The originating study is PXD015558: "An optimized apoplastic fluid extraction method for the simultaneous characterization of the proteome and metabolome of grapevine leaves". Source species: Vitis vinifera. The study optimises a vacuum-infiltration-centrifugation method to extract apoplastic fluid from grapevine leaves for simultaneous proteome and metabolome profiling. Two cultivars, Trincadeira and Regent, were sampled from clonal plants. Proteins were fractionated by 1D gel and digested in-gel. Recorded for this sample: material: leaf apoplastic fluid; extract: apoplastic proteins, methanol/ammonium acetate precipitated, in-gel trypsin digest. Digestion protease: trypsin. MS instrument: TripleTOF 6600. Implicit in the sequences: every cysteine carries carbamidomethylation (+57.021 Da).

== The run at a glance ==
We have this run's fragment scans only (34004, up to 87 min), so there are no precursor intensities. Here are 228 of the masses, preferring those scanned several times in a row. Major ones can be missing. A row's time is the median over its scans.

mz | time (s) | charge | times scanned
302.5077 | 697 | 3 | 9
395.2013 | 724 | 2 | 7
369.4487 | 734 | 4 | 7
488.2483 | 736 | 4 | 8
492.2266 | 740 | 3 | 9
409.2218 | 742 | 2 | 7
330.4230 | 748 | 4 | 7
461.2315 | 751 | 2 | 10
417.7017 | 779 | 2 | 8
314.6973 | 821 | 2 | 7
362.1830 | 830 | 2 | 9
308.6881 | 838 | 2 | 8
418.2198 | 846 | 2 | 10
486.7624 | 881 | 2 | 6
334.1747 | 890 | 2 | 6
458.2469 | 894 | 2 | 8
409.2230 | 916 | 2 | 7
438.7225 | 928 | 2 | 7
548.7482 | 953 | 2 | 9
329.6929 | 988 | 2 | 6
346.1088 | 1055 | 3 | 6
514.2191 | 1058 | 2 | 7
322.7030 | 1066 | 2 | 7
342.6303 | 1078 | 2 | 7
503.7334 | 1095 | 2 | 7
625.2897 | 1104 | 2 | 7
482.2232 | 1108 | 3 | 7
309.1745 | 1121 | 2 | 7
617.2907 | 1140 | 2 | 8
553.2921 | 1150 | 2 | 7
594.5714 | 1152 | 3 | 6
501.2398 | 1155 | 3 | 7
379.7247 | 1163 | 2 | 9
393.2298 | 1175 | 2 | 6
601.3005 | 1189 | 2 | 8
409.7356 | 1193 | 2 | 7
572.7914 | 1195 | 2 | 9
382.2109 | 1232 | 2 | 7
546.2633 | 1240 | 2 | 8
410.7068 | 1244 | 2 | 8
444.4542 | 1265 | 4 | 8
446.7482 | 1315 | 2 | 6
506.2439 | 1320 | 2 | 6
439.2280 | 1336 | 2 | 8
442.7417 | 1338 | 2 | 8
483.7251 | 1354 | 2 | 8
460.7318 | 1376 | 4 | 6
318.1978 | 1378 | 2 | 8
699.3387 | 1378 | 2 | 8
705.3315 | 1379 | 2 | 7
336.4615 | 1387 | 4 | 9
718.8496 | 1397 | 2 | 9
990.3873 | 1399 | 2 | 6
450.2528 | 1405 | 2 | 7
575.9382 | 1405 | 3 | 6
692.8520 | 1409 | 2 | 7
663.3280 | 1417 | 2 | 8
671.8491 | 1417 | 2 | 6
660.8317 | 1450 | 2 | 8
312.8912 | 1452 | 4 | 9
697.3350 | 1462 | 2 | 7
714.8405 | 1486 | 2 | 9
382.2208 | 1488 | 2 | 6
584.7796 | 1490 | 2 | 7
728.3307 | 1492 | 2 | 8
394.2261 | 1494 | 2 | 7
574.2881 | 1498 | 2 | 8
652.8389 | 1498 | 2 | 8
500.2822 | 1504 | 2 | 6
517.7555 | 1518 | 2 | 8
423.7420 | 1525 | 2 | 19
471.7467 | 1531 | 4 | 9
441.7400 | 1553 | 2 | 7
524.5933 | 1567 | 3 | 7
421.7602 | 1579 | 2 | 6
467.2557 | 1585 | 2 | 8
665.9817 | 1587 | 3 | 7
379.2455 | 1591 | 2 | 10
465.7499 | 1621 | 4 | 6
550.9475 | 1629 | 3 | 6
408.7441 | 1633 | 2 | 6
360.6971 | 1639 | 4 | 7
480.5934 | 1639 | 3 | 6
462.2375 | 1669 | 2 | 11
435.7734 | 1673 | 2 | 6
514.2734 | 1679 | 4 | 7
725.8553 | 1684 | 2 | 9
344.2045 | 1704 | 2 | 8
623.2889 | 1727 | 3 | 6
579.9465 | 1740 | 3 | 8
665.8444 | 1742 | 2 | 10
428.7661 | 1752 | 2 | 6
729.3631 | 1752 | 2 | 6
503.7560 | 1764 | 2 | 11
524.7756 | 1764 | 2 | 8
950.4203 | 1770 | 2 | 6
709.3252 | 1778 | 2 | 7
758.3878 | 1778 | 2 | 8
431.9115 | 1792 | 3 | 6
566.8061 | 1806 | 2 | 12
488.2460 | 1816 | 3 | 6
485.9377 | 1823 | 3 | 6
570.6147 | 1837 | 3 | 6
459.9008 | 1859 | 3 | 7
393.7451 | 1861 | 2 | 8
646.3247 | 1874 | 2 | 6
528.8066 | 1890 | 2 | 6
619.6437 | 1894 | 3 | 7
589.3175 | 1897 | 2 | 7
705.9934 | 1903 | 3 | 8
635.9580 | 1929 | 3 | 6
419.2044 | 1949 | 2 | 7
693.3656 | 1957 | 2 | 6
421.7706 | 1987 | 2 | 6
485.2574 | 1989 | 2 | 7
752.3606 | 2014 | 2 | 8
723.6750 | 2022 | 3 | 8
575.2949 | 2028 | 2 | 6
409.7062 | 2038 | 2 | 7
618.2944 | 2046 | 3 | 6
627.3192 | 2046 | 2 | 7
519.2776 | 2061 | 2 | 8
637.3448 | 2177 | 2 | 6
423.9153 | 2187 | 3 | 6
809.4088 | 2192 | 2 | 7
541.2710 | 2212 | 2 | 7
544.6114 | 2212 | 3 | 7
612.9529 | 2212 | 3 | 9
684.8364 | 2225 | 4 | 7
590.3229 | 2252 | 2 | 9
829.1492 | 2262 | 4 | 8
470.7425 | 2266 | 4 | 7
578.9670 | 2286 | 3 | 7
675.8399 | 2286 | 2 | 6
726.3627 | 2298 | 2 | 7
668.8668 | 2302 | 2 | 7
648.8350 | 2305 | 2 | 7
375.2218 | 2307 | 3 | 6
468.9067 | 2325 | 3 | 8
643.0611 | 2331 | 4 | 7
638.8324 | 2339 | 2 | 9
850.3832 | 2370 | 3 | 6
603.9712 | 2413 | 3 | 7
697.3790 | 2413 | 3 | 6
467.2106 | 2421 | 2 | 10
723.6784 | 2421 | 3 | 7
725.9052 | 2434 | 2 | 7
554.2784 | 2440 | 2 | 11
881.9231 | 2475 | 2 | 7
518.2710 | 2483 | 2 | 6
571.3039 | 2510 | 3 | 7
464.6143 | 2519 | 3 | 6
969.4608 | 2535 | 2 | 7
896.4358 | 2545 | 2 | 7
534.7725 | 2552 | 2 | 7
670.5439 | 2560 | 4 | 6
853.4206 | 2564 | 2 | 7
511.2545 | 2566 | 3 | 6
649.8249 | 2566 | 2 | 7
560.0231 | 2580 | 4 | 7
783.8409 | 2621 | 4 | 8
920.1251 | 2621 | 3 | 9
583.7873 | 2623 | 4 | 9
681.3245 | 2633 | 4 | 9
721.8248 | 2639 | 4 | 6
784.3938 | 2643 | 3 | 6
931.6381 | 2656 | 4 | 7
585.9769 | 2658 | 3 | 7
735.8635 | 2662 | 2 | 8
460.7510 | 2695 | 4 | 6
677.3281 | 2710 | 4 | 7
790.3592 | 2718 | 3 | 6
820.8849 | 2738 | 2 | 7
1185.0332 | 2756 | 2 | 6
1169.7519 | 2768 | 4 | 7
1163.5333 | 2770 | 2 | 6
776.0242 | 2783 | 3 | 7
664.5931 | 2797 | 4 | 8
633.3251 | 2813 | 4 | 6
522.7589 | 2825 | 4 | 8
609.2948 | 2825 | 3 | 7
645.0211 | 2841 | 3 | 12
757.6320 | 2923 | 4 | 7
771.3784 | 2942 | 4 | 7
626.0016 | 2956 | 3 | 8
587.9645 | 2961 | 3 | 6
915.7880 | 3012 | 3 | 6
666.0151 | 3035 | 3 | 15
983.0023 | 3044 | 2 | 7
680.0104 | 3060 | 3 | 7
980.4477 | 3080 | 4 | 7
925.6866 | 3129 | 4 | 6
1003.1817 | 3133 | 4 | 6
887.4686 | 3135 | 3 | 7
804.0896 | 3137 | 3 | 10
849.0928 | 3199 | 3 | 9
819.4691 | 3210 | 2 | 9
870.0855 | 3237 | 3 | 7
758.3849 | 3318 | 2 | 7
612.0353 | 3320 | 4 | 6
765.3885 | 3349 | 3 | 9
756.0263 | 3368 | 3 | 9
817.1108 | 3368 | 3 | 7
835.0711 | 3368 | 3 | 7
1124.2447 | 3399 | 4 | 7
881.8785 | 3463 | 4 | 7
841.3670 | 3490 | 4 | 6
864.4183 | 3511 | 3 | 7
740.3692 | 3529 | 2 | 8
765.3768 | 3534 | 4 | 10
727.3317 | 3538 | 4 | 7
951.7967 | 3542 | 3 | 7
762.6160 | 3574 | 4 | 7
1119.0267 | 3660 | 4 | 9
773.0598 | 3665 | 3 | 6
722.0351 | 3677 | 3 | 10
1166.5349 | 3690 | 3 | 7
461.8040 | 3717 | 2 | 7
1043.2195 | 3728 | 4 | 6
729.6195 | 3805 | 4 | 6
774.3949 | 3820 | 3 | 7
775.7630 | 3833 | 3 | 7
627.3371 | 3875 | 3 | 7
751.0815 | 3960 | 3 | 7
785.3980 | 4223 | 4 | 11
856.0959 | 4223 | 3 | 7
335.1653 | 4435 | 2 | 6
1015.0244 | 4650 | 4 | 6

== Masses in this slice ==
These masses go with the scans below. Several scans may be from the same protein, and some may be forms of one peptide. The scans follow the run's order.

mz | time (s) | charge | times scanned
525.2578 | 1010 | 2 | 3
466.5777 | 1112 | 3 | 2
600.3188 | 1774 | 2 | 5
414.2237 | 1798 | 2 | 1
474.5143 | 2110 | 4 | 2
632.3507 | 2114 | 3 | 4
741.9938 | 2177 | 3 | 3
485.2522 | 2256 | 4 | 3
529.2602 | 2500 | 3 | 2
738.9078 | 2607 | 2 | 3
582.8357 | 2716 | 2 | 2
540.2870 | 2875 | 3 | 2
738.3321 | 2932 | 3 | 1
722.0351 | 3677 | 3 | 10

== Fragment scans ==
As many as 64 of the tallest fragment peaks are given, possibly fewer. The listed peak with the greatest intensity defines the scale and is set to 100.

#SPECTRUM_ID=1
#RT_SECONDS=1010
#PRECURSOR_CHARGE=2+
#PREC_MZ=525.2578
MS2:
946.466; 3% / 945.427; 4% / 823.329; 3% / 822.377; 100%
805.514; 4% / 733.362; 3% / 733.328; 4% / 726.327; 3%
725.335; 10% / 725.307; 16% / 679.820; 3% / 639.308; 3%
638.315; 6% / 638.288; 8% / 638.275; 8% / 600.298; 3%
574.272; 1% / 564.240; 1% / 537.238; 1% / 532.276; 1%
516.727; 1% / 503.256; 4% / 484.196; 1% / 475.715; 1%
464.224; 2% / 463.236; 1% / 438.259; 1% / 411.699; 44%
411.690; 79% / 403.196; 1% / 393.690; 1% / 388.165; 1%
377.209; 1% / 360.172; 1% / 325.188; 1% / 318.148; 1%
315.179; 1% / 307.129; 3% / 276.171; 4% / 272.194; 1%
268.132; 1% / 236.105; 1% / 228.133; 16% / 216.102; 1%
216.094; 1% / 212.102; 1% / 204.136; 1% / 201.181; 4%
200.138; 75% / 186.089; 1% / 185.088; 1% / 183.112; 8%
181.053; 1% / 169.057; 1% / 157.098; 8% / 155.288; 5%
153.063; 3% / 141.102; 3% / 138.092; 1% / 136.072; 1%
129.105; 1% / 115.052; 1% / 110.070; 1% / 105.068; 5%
First choice: NLPSTCTTR - near certain
From: Pectin acetylesterase (VitviT2T_009700, A0ABY9C6F9)
What each peak is: 157.098 [int PS-CO], 185.088 [int PS], 200.138 [a2], 228.133 [b2], 276.171 [y2], 325.188 [b3], 360.172 [y3-NH3], 377.209 [y3], 411.690 [y7²⁺], 516.727 [precursor-NH3²⁺], 537.238 [y4], 638.288 [y5], 725.335 [y6], 726.327 [y6 iso1], 822.377 [y7]

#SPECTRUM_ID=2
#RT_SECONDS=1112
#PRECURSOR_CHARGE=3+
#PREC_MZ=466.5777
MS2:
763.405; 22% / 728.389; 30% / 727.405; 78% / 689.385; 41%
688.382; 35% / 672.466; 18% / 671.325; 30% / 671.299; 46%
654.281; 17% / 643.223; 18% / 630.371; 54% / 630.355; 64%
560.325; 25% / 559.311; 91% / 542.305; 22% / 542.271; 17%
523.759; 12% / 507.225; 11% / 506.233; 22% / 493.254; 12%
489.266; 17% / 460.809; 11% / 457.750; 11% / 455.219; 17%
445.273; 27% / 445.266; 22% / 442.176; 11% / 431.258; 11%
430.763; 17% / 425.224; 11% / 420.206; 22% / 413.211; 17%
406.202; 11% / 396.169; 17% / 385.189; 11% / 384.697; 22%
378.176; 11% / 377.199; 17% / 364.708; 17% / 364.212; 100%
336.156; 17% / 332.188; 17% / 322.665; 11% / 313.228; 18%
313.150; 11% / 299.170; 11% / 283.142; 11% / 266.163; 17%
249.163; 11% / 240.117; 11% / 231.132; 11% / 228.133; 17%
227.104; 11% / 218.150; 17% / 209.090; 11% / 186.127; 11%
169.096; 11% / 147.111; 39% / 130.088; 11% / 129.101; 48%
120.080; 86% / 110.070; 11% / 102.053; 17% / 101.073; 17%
First choice: KHEFEPANLNAK - near certain
From: DOMON domain-containing protein (VIT_00s0184g00110, F6HJI6)
What each peak is: 102.053 [immonium E], 110.070 [immonium H], 120.080 [immonium F], 129.101 [y1-H2O], 130.088 [y1-NH3], 147.111 [y1], 169.096 [int PA], 209.090 [int EP-H2O], 218.150 [y2], 227.104 [int EP], 228.133 [int NL], 266.163 [b2], 283.142 [int PAN], 299.170 [int ANL], 332.188 [y3], 336.156 [b5²⁺], 364.212 [y7²⁺], 364.708 [y7²⁺ iso1], 377.199 [b3-H2O], 378.176 [b3-NH3], 384.697 [b6²⁺], 413.211 [int ANLN], 420.206 [b7²⁺], 445.273 [y4], 493.254 [y9-H2O²⁺], 542.271 [b4], 542.305 [y5-NH3], 559.311 [y5], 630.355 [y6], 654.281 [b5-NH3], 671.325 [b5], 727.405 [y7]

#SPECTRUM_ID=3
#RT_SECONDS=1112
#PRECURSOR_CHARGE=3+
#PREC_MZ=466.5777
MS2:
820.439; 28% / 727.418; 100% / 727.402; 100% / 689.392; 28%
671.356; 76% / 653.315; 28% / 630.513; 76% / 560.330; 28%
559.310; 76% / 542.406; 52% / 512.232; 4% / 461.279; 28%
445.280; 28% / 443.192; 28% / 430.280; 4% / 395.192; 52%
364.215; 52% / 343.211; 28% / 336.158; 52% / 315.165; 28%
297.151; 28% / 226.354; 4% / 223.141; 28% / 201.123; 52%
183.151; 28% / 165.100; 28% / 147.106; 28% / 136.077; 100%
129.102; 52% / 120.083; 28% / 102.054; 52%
The same precursor as scan 2 and at about the same time. Shared peaks include scan 2's b5²⁺, y4, y5, y7 and y7²⁺.
First choice: KHEFEPANLNAK - very likely
From: DOMON domain-containing protein (VIT_00s0184g00110, F6HJI6)
What each peak is: 102.054 [immonium E], 120.083 [immonium F], 129.102 [y1-H2O], 201.123 [y2-NH3], 223.141 [y4²⁺], 315.165 [y3-NH3], 336.158 [b5²⁺], 364.215 [y7²⁺], 395.192 [b3], 445.280 [y4], 559.310 [y5], 653.315 [b5-H2O], 727.402 [y7]

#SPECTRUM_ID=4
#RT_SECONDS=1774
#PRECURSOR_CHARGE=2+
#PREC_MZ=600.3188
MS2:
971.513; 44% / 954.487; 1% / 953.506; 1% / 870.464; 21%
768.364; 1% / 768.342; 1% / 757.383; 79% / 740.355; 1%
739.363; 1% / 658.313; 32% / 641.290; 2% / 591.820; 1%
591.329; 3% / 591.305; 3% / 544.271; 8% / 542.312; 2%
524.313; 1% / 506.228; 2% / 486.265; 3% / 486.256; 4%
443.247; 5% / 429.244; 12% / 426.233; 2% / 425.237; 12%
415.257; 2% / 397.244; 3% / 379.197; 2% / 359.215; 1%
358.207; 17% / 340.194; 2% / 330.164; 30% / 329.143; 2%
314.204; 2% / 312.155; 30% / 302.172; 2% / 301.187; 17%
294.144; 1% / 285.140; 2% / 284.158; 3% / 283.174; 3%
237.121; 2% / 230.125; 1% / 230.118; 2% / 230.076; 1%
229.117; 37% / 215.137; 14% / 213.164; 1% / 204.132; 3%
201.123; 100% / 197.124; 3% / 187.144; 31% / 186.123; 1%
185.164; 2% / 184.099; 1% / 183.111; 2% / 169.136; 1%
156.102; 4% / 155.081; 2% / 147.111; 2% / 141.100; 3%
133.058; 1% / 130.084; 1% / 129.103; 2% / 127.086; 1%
First choice: DITIVNDAGPGK - near certain
From: Pectinesterase (PME35_1, A0A438HDN6)
What each peak is: 127.086 [int GP-CO], 129.103 [y1-H2O], 130.084 [y1-NH3], 147.111 [y1], 155.081 [int GP], 186.123 [y2-H2O], 187.144 [int IT-CO], 197.124 [int IT-H2O], 201.123 [a2], 204.132 [y2], 215.137 [int IT], 229.117 [b2], 230.076 [int ND], 230.118 [b2 iso1], 230.125 [b2 iso1], 283.174 [y3-H2O], 284.158 [y3-NH3], 301.187 [y3], 302.172 [a3], 312.155 [b3-H2O], 314.204 [int TIV], 329.143 [int VND], 330.164 [b3], 340.194 [y4-H2O], 358.207 [y4], 359.215 [y4 iso1], 379.197 [y8²⁺], 415.257 [a4], 425.237 [b4-H2O], 429.244 [y5], 443.247 [b4], 486.265 [y10²⁺], 524.313 [b5-H2O], 542.312 [b5], 544.271 [y6], 591.305 [precursor-H2O²⁺], 641.290 [y7-NH3], 658.313 [y7], 739.363 [y8-H2O], 740.355 [y8-NH3], 757.383 [y8], 870.464 [y9], 953.506 [y10-H2O], 954.487 [y10-NH3], 971.513 [y10]

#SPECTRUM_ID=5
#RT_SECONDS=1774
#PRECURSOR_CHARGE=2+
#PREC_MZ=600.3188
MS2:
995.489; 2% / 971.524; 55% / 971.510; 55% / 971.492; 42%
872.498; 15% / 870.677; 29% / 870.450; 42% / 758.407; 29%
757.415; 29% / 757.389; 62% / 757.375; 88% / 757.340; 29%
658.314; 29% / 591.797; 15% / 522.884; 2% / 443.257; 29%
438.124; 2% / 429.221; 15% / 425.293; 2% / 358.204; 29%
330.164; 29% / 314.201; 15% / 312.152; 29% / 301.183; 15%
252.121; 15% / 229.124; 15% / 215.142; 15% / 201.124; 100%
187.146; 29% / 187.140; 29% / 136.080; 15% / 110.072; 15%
The same precursor as scan 4 and at about the same time. Recurring here: scan 4's b3, b4, y3, y4, y7, y8, y9 and y10.
First choice: DITIVNDAGPGK - near certain
From: Pectinesterase (PME35_1, A0A438HDN6)
What each peak is: 187.146 [int IT-CO], 201.124 [a2], 215.142 [int IT], 229.124 [b2], 301.183 [y3], 312.152 [b3-H2O], 314.201 [int TIV], 330.164 [b3], 358.204 [y4], 443.257 [b4], 591.797 [precursor-NH3²⁺], 658.314 [y7], 757.389 [y8], 870.450 [y9], 971.510 [y10]

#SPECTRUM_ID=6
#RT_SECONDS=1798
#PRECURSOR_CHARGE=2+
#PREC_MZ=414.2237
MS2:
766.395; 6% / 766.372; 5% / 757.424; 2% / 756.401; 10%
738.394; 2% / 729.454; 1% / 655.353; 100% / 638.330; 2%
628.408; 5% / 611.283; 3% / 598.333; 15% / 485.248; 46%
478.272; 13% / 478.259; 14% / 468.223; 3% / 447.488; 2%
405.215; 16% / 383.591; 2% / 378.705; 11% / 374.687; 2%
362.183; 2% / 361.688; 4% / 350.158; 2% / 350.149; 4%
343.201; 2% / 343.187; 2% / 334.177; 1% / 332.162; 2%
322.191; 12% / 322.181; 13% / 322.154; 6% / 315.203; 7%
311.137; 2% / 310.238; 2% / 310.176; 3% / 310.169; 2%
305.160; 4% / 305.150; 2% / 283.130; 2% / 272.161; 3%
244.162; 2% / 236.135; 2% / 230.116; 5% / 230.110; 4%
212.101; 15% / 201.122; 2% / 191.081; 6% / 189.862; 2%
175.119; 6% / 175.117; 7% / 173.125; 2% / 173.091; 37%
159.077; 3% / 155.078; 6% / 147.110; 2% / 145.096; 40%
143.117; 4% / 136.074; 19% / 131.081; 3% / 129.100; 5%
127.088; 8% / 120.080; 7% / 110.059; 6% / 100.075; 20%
First choice: ATGLYFR - near certain
From: Pectin acetylesterase (VitviT2T_009700, A0ABY9C6F9)
What each peak is: 120.080 [immonium F], 131.081 [int TG-CO], 136.074 [immonium Y], 145.096 [a2], 155.078 [b2-H2O], 159.077 [int TG], 173.091 [b2], 175.119 [y1], 212.101 [b3-H2O], 230.116 [b3], 272.161 [int TGL], 305.160 [y2-NH3], 311.137 [int YF], 315.203 [a4], 322.191 [y2], 334.177 [int GLY], 343.201 [b4], 378.705 [y6²⁺], 405.215 [precursor-H2O²⁺], 468.223 [y3-NH3], 485.248 [y3], 598.333 [y4], 638.330 [y5-NH3], 655.353 [y5], 738.394 [y6-H2O], 756.401 [y6]

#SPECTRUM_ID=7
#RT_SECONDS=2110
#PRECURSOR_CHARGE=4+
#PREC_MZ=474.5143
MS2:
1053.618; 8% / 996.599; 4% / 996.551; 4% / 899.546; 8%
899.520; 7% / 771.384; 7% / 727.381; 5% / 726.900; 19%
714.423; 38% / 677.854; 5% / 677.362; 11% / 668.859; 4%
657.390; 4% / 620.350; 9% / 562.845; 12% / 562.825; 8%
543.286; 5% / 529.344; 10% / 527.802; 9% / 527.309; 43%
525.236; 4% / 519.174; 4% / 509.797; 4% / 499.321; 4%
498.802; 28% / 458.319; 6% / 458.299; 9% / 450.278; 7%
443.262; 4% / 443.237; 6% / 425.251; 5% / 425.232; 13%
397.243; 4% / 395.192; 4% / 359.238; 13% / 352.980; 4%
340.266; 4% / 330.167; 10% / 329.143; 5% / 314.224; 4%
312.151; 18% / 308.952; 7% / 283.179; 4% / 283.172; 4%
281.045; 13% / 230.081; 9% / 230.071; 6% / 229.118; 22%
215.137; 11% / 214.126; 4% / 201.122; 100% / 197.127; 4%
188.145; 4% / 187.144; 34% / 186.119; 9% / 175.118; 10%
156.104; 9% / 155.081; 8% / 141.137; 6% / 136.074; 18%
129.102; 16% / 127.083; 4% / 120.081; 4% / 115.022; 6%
Against scan 4, this peptide measures about 695.41 Da heavier. The peaks in common include that scan's b2 and b3. Shifted by that mass, divided by the ion's charge: that scan's y2 to 899.546 (y9 here), y3 to 996.599 (y10 here), y4 to 1053.618 (y11 here), y8²⁺ to 726.900 (y15²⁺ here).
First choice: DITIVNDAGPGKGQAVALR - near certain
From: Pectinesterase (PME35_1, A0A438HDN6)
What each peak is: 127.083 [int GP-CO], 155.081 [int GP], 175.118 [y1], 187.144 [int IT-CO], 188.145 [int IT-CO iso1], 197.127 [int IT-H2O], 201.122 [a2], 215.137 [int IT], 229.118 [b2], 230.081 [int ND], 283.179 [int PGK], 312.151 [b3-H2O], 329.143 [int VND], 330.167 [b3], 359.238 [y3], 425.232 [b4-H2O], 450.278 [y9²⁺], 458.299 [y4], 498.802 [y10²⁺], 527.309 [y11²⁺], 527.802 [y11²⁺ iso1], 529.344 [y5], 562.825 [y12²⁺], 620.350 [y13²⁺], 657.390 [y6], 668.859 [y14-NH3²⁺], 677.362 [y14²⁺], 677.854 [y14²⁺ iso1], 714.423 [y7], 726.900 [y15²⁺], 771.384 [b7], 899.546 [y9], 996.599 [y10], 1053.618 [y11]

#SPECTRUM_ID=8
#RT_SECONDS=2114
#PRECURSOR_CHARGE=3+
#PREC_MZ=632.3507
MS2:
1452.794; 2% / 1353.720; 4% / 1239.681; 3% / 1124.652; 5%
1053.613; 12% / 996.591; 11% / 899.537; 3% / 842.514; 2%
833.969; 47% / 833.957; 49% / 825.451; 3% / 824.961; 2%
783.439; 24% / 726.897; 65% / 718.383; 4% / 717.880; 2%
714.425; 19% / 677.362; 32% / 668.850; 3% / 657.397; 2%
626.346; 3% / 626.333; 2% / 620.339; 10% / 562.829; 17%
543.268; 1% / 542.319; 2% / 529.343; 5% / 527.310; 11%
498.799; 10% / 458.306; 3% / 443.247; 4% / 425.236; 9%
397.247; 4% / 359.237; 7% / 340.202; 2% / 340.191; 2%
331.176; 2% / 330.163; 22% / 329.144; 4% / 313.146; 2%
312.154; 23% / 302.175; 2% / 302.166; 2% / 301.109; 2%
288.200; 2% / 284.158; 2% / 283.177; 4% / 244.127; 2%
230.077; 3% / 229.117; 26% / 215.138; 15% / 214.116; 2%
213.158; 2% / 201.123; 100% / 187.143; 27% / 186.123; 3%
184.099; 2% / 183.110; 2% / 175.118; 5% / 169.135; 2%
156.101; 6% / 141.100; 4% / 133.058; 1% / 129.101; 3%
The same neutral mass as scan 7, in a different charge state and at about the same time. Recurring here: that scan's y10, y10²⁺, y11, y11²⁺, y12²⁺, y13²⁺, y14²⁺ and y15²⁺.
First choice: DITIVNDAGPGKGQAVALR - near certain
From: Pectinesterase (PME35_1, A0A438HDN6)
What each peak is: 175.118 [y1], 186.123 [int GK], 187.143 [int IT-CO], 201.123 [a2], 213.158 [int IV], 214.116 [int VN], 215.138 [int IT], 229.117 [b2], 230.077 [int ND], 283.177 [int PGK], 288.200 [y2], 301.109 [int NDA], 302.175 [a3], 312.154 [b3-H2O], 329.144 [int VND], 330.163 [b3], 340.202 [int GPGK], 359.237 [y3], 425.236 [b4-H2O], 443.247 [b4], 458.306 [y4], 498.799 [y10²⁺], 527.310 [y11²⁺], 529.343 [y5], 542.319 [b5], 562.829 [y12²⁺], 620.339 [y13²⁺], 626.346 [precursor-H2O³⁺], 657.397 [y6], 668.850 [y14-NH3²⁺], 677.362 [y14²⁺], 714.425 [y7], 717.880 [y15-H2O²⁺], 718.383 [y15-NH3²⁺], 726.897 [y15²⁺], 783.439 [y16²⁺], 824.961 [y17-H2O²⁺], 825.451 [y17-NH3²⁺], 833.969 [y17²⁺], 842.514 [y8], 899.537 [y9], 996.591 [y10], 1053.613 [y11], 1124.652 [y12], 1239.681 [y13], 1353.720 [y14], 1452.794 [y15]

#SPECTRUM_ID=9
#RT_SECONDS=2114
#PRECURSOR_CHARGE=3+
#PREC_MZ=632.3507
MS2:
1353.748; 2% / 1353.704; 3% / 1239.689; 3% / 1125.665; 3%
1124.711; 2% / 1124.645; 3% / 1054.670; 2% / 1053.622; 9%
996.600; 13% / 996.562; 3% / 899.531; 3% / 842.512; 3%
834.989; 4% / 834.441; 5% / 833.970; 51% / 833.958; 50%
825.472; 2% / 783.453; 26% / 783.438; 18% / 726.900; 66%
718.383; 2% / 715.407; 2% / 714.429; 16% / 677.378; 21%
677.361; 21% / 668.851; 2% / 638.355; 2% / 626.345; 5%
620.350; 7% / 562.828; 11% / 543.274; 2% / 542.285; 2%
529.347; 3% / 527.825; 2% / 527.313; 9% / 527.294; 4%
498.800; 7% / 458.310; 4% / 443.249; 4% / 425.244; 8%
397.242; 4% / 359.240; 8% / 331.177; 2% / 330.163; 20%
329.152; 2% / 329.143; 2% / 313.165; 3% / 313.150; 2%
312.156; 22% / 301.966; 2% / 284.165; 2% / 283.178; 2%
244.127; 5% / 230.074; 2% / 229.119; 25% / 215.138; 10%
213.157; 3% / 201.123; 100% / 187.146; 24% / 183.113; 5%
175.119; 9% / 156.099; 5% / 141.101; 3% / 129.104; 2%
The same precursor as scan 8 and at about the same time. The peaks in common include that scan's y12²⁺, y13, y13²⁺, y14, y14²⁺, y15²⁺, y16²⁺ and y17²⁺.
First choice: DITIVNDAGPGKGQAVALR - near certain
From: Pectinesterase (PME35_1, A0A438HDN6)
What each peak is: 175.119 [y1], 187.146 [int IT-CO], 201.123 [a2], 213.157 [int IV], 215.138 [int IT], 229.119 [b2], 230.074 [int ND], 283.178 [int PGK], 312.156 [b3-H2O], 313.165 [b3-H2O iso1], 329.143 [int VND], 330.163 [b3], 359.240 [y3], 425.244 [b4-H2O], 443.249 [b4], 458.310 [y4], 498.800 [y10²⁺], 527.313 [y11²⁺], 529.347 [y5], 562.828 [y12²⁺], 620.350 [y13²⁺], 626.345 [precursor-H2O³⁺], 638.355 [b6-H2O], 668.851 [y14-NH3²⁺], 677.361 [y14²⁺], 714.429 [y7], 718.383 [y15-NH3²⁺], 726.900 [y15²⁺], 783.438 [y16²⁺], 825.472 [y8-NH3], 833.970 [y17²⁺], 842.512 [y8], 899.531 [y9], 996.600 [y10], 1053.622 [y11], 1124.645 [y12], 1125.665 [y12 iso1], 1239.689 [y13], 1353.704 [y14]

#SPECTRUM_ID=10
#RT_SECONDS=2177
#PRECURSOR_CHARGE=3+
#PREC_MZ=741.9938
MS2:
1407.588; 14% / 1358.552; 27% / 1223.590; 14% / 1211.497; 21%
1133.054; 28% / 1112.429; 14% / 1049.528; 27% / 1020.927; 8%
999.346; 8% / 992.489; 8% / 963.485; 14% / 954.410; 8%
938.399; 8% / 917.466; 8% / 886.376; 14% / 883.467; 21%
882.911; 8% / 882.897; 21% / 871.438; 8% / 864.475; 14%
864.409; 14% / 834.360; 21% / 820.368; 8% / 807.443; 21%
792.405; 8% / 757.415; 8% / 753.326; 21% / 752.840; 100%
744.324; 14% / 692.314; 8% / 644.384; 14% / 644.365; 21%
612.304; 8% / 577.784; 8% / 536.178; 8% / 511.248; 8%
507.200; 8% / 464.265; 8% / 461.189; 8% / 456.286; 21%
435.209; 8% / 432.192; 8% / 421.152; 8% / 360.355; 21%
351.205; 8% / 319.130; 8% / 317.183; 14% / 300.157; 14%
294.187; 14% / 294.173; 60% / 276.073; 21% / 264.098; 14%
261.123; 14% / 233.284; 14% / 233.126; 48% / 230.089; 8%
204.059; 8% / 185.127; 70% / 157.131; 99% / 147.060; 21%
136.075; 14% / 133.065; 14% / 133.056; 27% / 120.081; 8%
First choice: AIDCPYPCDNTCHNLVFK - near certain
From: Pectin acetylesterase (VitviT2T_009700, A0ABY9C6F9)
What each peak is: 120.081 [immonium F], 136.075 [immonium Y], 157.131 [a2], 185.127 [b2], 294.187 [y2], 300.157 [b3], 421.152 [int CPY], 464.265 [int HNLV], 536.178 [int DCPY], 744.324 [y12-NH3²⁺], 752.840 [y12²⁺], 757.415 [y6], 834.360 [y13²⁺], 882.897 [y14²⁺], 917.466 [y7], 954.410 [y15-NH3²⁺], 1407.588 [y11]

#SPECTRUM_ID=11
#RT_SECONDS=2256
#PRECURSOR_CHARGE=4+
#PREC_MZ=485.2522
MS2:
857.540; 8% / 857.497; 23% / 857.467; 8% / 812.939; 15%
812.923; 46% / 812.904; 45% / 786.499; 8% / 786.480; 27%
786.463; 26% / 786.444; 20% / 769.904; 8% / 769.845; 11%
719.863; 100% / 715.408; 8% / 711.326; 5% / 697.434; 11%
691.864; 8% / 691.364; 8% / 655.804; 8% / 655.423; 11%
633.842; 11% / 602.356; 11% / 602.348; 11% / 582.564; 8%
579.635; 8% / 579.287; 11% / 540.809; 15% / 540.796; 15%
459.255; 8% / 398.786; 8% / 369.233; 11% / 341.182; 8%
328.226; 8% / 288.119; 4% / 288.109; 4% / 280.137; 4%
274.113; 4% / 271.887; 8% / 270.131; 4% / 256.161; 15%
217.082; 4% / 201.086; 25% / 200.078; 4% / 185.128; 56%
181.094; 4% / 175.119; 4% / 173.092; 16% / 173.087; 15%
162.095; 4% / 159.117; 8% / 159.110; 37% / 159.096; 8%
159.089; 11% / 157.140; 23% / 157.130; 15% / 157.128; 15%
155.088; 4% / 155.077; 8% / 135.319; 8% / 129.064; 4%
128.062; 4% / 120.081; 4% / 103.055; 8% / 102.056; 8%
First choice: IAESVGDWYFDRRPVK - near certain
From: Pectin acetylesterase (VitviT2T_009700, A0ABY9C6F9)
What each peak is: 102.056 [immonium E], 120.081 [immonium F], 157.130 [a2], 185.128 [b2], 288.119 [int AES], 328.226 [y5²⁺], 459.255 [y7²⁺], 540.796 [y8²⁺], 633.842 [y9²⁺], 655.423 [y5], 691.364 [y10²⁺], 691.864 [y10²⁺ iso1], 711.326 [b12-H2O²⁺], 719.863 [y11²⁺], 812.923 [y13²⁺]

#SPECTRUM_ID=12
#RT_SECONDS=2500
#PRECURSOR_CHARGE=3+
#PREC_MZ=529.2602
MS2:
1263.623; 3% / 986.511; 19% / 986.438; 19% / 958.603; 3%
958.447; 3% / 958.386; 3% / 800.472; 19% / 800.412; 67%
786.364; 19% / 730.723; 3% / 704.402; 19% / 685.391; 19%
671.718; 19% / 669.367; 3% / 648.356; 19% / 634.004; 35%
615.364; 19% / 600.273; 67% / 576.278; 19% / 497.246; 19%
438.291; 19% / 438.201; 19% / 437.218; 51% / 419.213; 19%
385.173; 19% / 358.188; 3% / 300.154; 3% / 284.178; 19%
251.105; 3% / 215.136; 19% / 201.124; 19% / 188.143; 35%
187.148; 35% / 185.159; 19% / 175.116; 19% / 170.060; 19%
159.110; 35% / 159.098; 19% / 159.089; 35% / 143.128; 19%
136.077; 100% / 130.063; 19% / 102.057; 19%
First choice: KIAESVGDWYFDR - very likely
From: Pectin acetylesterase (VitviT2T_009700, A0ABY9C6F9)
What each peak is: 102.057 [immonium E], 136.077 [immonium Y], 175.116 [y1], 385.173 [y5-NH3²⁺], 419.213 [y3-H2O], 437.218 [y3], 600.273 [y4], 685.391 [b7], 786.364 [y5], 800.412 [b8], 958.386 [y7], 986.511 [b9]

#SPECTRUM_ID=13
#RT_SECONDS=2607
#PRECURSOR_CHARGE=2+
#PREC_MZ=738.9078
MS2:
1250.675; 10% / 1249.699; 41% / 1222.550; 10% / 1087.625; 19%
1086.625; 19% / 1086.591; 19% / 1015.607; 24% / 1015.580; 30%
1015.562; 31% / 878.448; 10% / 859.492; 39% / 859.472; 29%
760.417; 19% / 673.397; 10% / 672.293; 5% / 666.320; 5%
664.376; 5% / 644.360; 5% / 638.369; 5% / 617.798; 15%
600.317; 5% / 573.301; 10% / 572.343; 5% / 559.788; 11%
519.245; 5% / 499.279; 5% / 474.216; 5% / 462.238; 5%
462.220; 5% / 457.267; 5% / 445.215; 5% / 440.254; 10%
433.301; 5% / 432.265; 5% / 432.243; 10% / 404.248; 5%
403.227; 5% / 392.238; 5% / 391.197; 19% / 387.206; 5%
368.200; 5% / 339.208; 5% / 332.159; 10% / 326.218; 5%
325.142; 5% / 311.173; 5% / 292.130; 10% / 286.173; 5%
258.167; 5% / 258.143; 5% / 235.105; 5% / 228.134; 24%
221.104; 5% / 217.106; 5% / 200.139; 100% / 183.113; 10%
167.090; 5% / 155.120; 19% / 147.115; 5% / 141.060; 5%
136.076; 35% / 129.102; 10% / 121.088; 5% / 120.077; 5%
First choice: NLYAGVVSLQGVEK - near certain
From: Pectin acetylesterase (VitviT2T_009700, A0ABY9C6F9)
What each peak is: 129.102 [y1-H2O], 136.076 [immonium Y], 147.115 [y1], 200.139 [a2], 228.134 [b2], 235.105 [int YA], 258.143 [y2-H2O], 286.173 [int VVS], 292.130 [int YAG], 391.197 [b3], 432.243 [y4], 445.215 [b4-NH3], 462.238 [b4], 499.279 [y10-H2O²⁺], 519.245 [b5], 600.317 [b6-H2O], 673.397 [y6], 760.417 [y7], 859.492 [y8], 1015.580 [y10], 1086.625 [y11], 1087.625 [y11 iso1], 1249.699 [y12]

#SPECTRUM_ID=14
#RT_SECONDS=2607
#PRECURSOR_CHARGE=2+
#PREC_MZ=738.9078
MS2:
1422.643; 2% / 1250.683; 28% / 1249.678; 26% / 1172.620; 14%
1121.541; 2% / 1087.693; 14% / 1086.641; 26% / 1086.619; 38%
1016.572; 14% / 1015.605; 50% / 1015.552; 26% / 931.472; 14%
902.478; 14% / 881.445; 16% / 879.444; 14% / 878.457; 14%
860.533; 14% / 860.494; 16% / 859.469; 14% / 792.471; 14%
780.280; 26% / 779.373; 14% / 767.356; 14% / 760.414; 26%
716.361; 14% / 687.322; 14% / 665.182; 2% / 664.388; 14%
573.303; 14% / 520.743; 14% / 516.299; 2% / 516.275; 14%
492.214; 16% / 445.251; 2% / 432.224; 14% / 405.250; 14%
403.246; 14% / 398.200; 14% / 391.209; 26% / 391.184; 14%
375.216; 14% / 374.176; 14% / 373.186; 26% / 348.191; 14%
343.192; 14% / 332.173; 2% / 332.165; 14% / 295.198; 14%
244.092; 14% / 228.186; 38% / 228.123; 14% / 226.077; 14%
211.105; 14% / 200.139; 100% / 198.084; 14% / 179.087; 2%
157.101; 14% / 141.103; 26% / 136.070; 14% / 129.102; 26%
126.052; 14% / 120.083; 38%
The same precursor as scan 13 and at about the same time. Recurring here: scan 13's y7, y11 and y12.
First choice: NLYAGVVSLQGVEK - very likely
From: Pectin acetylesterase (VitviT2T_009700, A0ABY9C6F9)
What each peak is: 129.102 [y1-H2O], 200.139 [a2], 211.105 [b2-NH3], 228.123 [b2], 343.192 [int GVVS], 348.191 [int LYA], 373.186 [b3-H2O], 374.176 [b3-NH3], 375.216 [y3], 391.209 [b3], 760.414 [y7], 859.469 [y8], 1015.552 [y10], 1016.572 [y10 iso1], 1086.619 [y11], 1249.678 [y12], 1250.683 [y12 iso1]

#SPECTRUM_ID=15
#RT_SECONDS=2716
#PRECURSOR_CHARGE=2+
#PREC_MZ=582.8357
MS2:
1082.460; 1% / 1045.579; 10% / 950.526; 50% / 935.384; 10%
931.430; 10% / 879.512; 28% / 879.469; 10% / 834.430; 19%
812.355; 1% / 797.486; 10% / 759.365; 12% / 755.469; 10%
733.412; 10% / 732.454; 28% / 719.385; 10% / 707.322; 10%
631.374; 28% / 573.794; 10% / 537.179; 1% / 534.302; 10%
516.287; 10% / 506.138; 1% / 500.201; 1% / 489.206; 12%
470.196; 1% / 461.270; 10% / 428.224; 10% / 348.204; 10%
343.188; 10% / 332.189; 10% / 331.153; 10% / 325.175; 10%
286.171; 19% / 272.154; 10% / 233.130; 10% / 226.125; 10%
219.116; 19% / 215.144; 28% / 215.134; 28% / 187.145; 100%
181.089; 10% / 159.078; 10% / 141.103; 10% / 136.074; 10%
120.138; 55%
First choice: TLAFTGILSNK - near certain
From: Pectin acetylesterase (VitviT2T_009700, A0ABY9C6F9)
What each peak is: 159.078 [int TG], 187.145 [a2], 215.144 [b2], 219.116 [int AF], 286.171 [b3], 331.153 [y3-NH3], 461.270 [y4], 516.287 [b5-H2O], 534.302 [b5], 631.374 [y6], 732.454 [y7], 879.512 [y8], 950.526 [y9], 1045.579 [y10-H2O]

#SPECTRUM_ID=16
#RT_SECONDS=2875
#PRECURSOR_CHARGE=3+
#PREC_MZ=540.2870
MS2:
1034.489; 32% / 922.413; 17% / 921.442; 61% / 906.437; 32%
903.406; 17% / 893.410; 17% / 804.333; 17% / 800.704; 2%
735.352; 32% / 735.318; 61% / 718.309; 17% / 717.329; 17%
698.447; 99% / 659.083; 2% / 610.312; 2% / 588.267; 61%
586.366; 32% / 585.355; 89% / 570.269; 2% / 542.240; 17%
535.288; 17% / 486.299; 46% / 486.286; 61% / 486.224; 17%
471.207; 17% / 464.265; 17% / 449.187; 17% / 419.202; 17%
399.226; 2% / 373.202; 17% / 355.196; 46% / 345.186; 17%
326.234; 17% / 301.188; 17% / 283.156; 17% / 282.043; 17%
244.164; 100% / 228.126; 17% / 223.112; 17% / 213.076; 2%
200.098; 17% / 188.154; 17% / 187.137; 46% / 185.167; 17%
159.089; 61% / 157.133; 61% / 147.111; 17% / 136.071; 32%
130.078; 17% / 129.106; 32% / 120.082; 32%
First choice: SKEQDFWLVIEPK - near certain
From: Ycf54-like protein (VitviT2T_008504, A0ABY9C226)
What each peak is: 120.082 [immonium F], 147.111 [y1], 159.089 [immonium W], 244.164 [y2], 345.186 [b3], 355.196 [y3-H2O], 373.202 [y3], 486.286 [y4], 570.269 [b5-H2O], 585.355 [y5], 586.366 [y5 iso1], 588.267 [b5], 698.447 [y6], 717.329 [b6-H2O], 718.309 [b6-NH3], 735.318 [b6], 893.410 [a7], 903.406 [b7-H2O], 921.442 [b7], 1034.489 [b8]

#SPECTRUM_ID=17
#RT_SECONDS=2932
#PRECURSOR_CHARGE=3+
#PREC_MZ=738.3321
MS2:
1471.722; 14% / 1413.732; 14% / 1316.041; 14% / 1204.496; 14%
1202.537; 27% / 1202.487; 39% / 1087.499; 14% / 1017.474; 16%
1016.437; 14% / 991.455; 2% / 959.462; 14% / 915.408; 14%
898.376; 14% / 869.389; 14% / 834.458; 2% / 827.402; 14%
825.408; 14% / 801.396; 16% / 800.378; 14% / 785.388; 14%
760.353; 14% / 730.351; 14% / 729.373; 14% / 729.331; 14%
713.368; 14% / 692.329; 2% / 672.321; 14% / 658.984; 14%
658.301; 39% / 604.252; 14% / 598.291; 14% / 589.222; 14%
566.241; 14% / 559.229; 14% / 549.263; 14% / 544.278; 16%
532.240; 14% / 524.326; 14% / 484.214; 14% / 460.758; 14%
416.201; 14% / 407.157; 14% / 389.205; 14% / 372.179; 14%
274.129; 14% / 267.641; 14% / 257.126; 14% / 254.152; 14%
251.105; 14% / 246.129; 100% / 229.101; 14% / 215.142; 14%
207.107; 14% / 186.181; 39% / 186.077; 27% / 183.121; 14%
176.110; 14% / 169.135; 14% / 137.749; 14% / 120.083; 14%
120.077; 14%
First choice: CLSDAGFFLDATDAAGGHTMR - near certain
From: Pectin acetylesterase (VitviT2T_009700, A0ABY9C6F9)
What each peak is: 120.083 [immonium F], 246.129 [a2], 257.126 [int AAGG], 274.129 [b2], 389.205 [y3-H2O], 544.278 [y4], 604.252 [b6], 658.301 [y6], 729.331 [y7], 800.378 [y8], 869.389 [y17²⁺], 898.376 [b8], 915.408 [y9], 1016.437 [y10], 1087.499 [y11], 1202.537 [y12]

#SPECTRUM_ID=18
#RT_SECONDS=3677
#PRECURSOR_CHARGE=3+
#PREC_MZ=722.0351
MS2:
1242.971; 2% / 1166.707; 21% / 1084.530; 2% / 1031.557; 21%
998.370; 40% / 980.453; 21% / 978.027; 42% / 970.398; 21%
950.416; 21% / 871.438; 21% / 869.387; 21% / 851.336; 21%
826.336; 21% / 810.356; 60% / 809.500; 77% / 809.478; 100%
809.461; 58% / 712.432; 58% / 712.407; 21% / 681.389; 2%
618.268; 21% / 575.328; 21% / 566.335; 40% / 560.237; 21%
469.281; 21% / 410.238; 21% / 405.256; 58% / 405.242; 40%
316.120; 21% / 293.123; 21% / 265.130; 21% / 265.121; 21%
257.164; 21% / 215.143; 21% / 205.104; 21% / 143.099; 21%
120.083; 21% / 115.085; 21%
First choice: YEFGWWEPFLPPGSVKPK - very likely
From: Ycf54-like protein (VitviT2T_008504, A0ABY9C226)
What each peak is: 120.083 [immonium F], 265.121 [a2], 293.123 [b2], 405.242 [y8²⁺], 469.281 [int PGSVK], 566.335 [int PPGSVK], 575.328 [y11-NH3²⁺], 712.432 [y7], 809.478 [y8], 851.336 [b6-H2O], 869.387 [b6], 970.398 [a7], 998.370 [b7], 1166.707 [y11]

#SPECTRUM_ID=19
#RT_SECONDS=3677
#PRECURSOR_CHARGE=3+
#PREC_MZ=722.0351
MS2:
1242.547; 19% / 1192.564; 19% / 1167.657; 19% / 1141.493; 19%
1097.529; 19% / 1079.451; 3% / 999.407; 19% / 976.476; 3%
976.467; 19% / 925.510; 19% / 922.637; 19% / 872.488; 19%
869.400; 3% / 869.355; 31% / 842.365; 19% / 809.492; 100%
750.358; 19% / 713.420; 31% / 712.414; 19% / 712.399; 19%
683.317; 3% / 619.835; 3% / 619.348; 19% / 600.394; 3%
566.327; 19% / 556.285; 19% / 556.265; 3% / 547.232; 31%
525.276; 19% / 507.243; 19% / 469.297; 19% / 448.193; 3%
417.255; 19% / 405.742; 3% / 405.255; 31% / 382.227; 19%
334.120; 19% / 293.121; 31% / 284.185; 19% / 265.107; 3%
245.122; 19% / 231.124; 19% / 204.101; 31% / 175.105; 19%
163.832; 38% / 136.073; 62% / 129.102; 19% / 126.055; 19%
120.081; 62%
First choice: YEFGWWEPFLPPGSVKPK - toss-up
From: Ycf54-like protein (VitviT2T_008504, A0ABY9C226), if the peptide is right
What each peak is: 120.081 [immonium F], 129.102 [y1-H2O], 136.073 [immonium Y], 293.121 [b2], 405.255 [y8²⁺], 683.317 [b5], 712.414 [y7], 809.492 [y8], 869.355 [b6], 1242.547 [b9]

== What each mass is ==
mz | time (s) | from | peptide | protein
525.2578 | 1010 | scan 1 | NLPSTCTTR | Pectin acetylesterase (A0ABY9C6F9)
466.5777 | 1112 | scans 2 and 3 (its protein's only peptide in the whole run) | KHEFEPANLNAK | DOMON domain-containing protein (F6HJI6) (rests on one peptide)
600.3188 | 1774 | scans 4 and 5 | DITIVNDAGPGK | Pectinesterase (A0A438HDN6)
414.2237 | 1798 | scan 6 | ATGLYFR | Pectin acetylesterase (A0ABY9C6F9)
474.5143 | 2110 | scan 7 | DITIVNDAGPGKGQAVALR | Pectinesterase (A0A438HDN6)
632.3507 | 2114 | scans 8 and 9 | DITIVNDAGPGKGQAVALR | Pectinesterase (A0A438HDN6)
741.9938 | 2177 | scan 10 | AIDCPYPCDNTCHNLVFK | Pectin acetylesterase (A0ABY9C6F9)
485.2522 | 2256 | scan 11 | IAESVGDWYFDRRPVK | Pectin acetylesterase (A0ABY9C6F9)
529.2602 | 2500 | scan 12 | KIAESVGDWYFDR | Pectin acetylesterase (A0ABY9C6F9)
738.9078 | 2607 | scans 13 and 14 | NLYAGVVSLQGVEK | Pectin acetylesterase (A0ABY9C6F9)
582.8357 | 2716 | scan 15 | TLAFTGILSNK | Pectin acetylesterase (A0ABY9C6F9)
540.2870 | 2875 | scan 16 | SKEQDFWLVIEPK | Ycf54-like protein (A0ABY9C226)
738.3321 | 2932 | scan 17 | CLSDAGFFLDATDAAGGHTMR | Pectin acetylesterase (A0ABY9C6F9)
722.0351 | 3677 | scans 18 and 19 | YEFGWWEPFLPPGSVKPK | Ycf54-like protein (A0ABY9C226)

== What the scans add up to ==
- Scans 1, 6, 10, 11, 12, 13, 14, 15 and 17: 8 peptides of Pectin acetylesterase (VitviT2T_009700, A0ABY9C6F9). These scans cover residues 114-124, 155-161, 215-258 and 374-408 of its 796 residues.
- Scans 4, 5, 7, 8 and 9: 2 peptides of Pectinesterase (PME35_1, A0A438HDN6). These scans cover residues 314-332 of its 525 residues.
- Scans 16 and 18: 2 peptides of Ycf54-like protein (VitviT2T_008504, A0ABY9C226). These scans cover residues 123-135 and 208-225 of its 233 residues. Scan 19 may belong here too.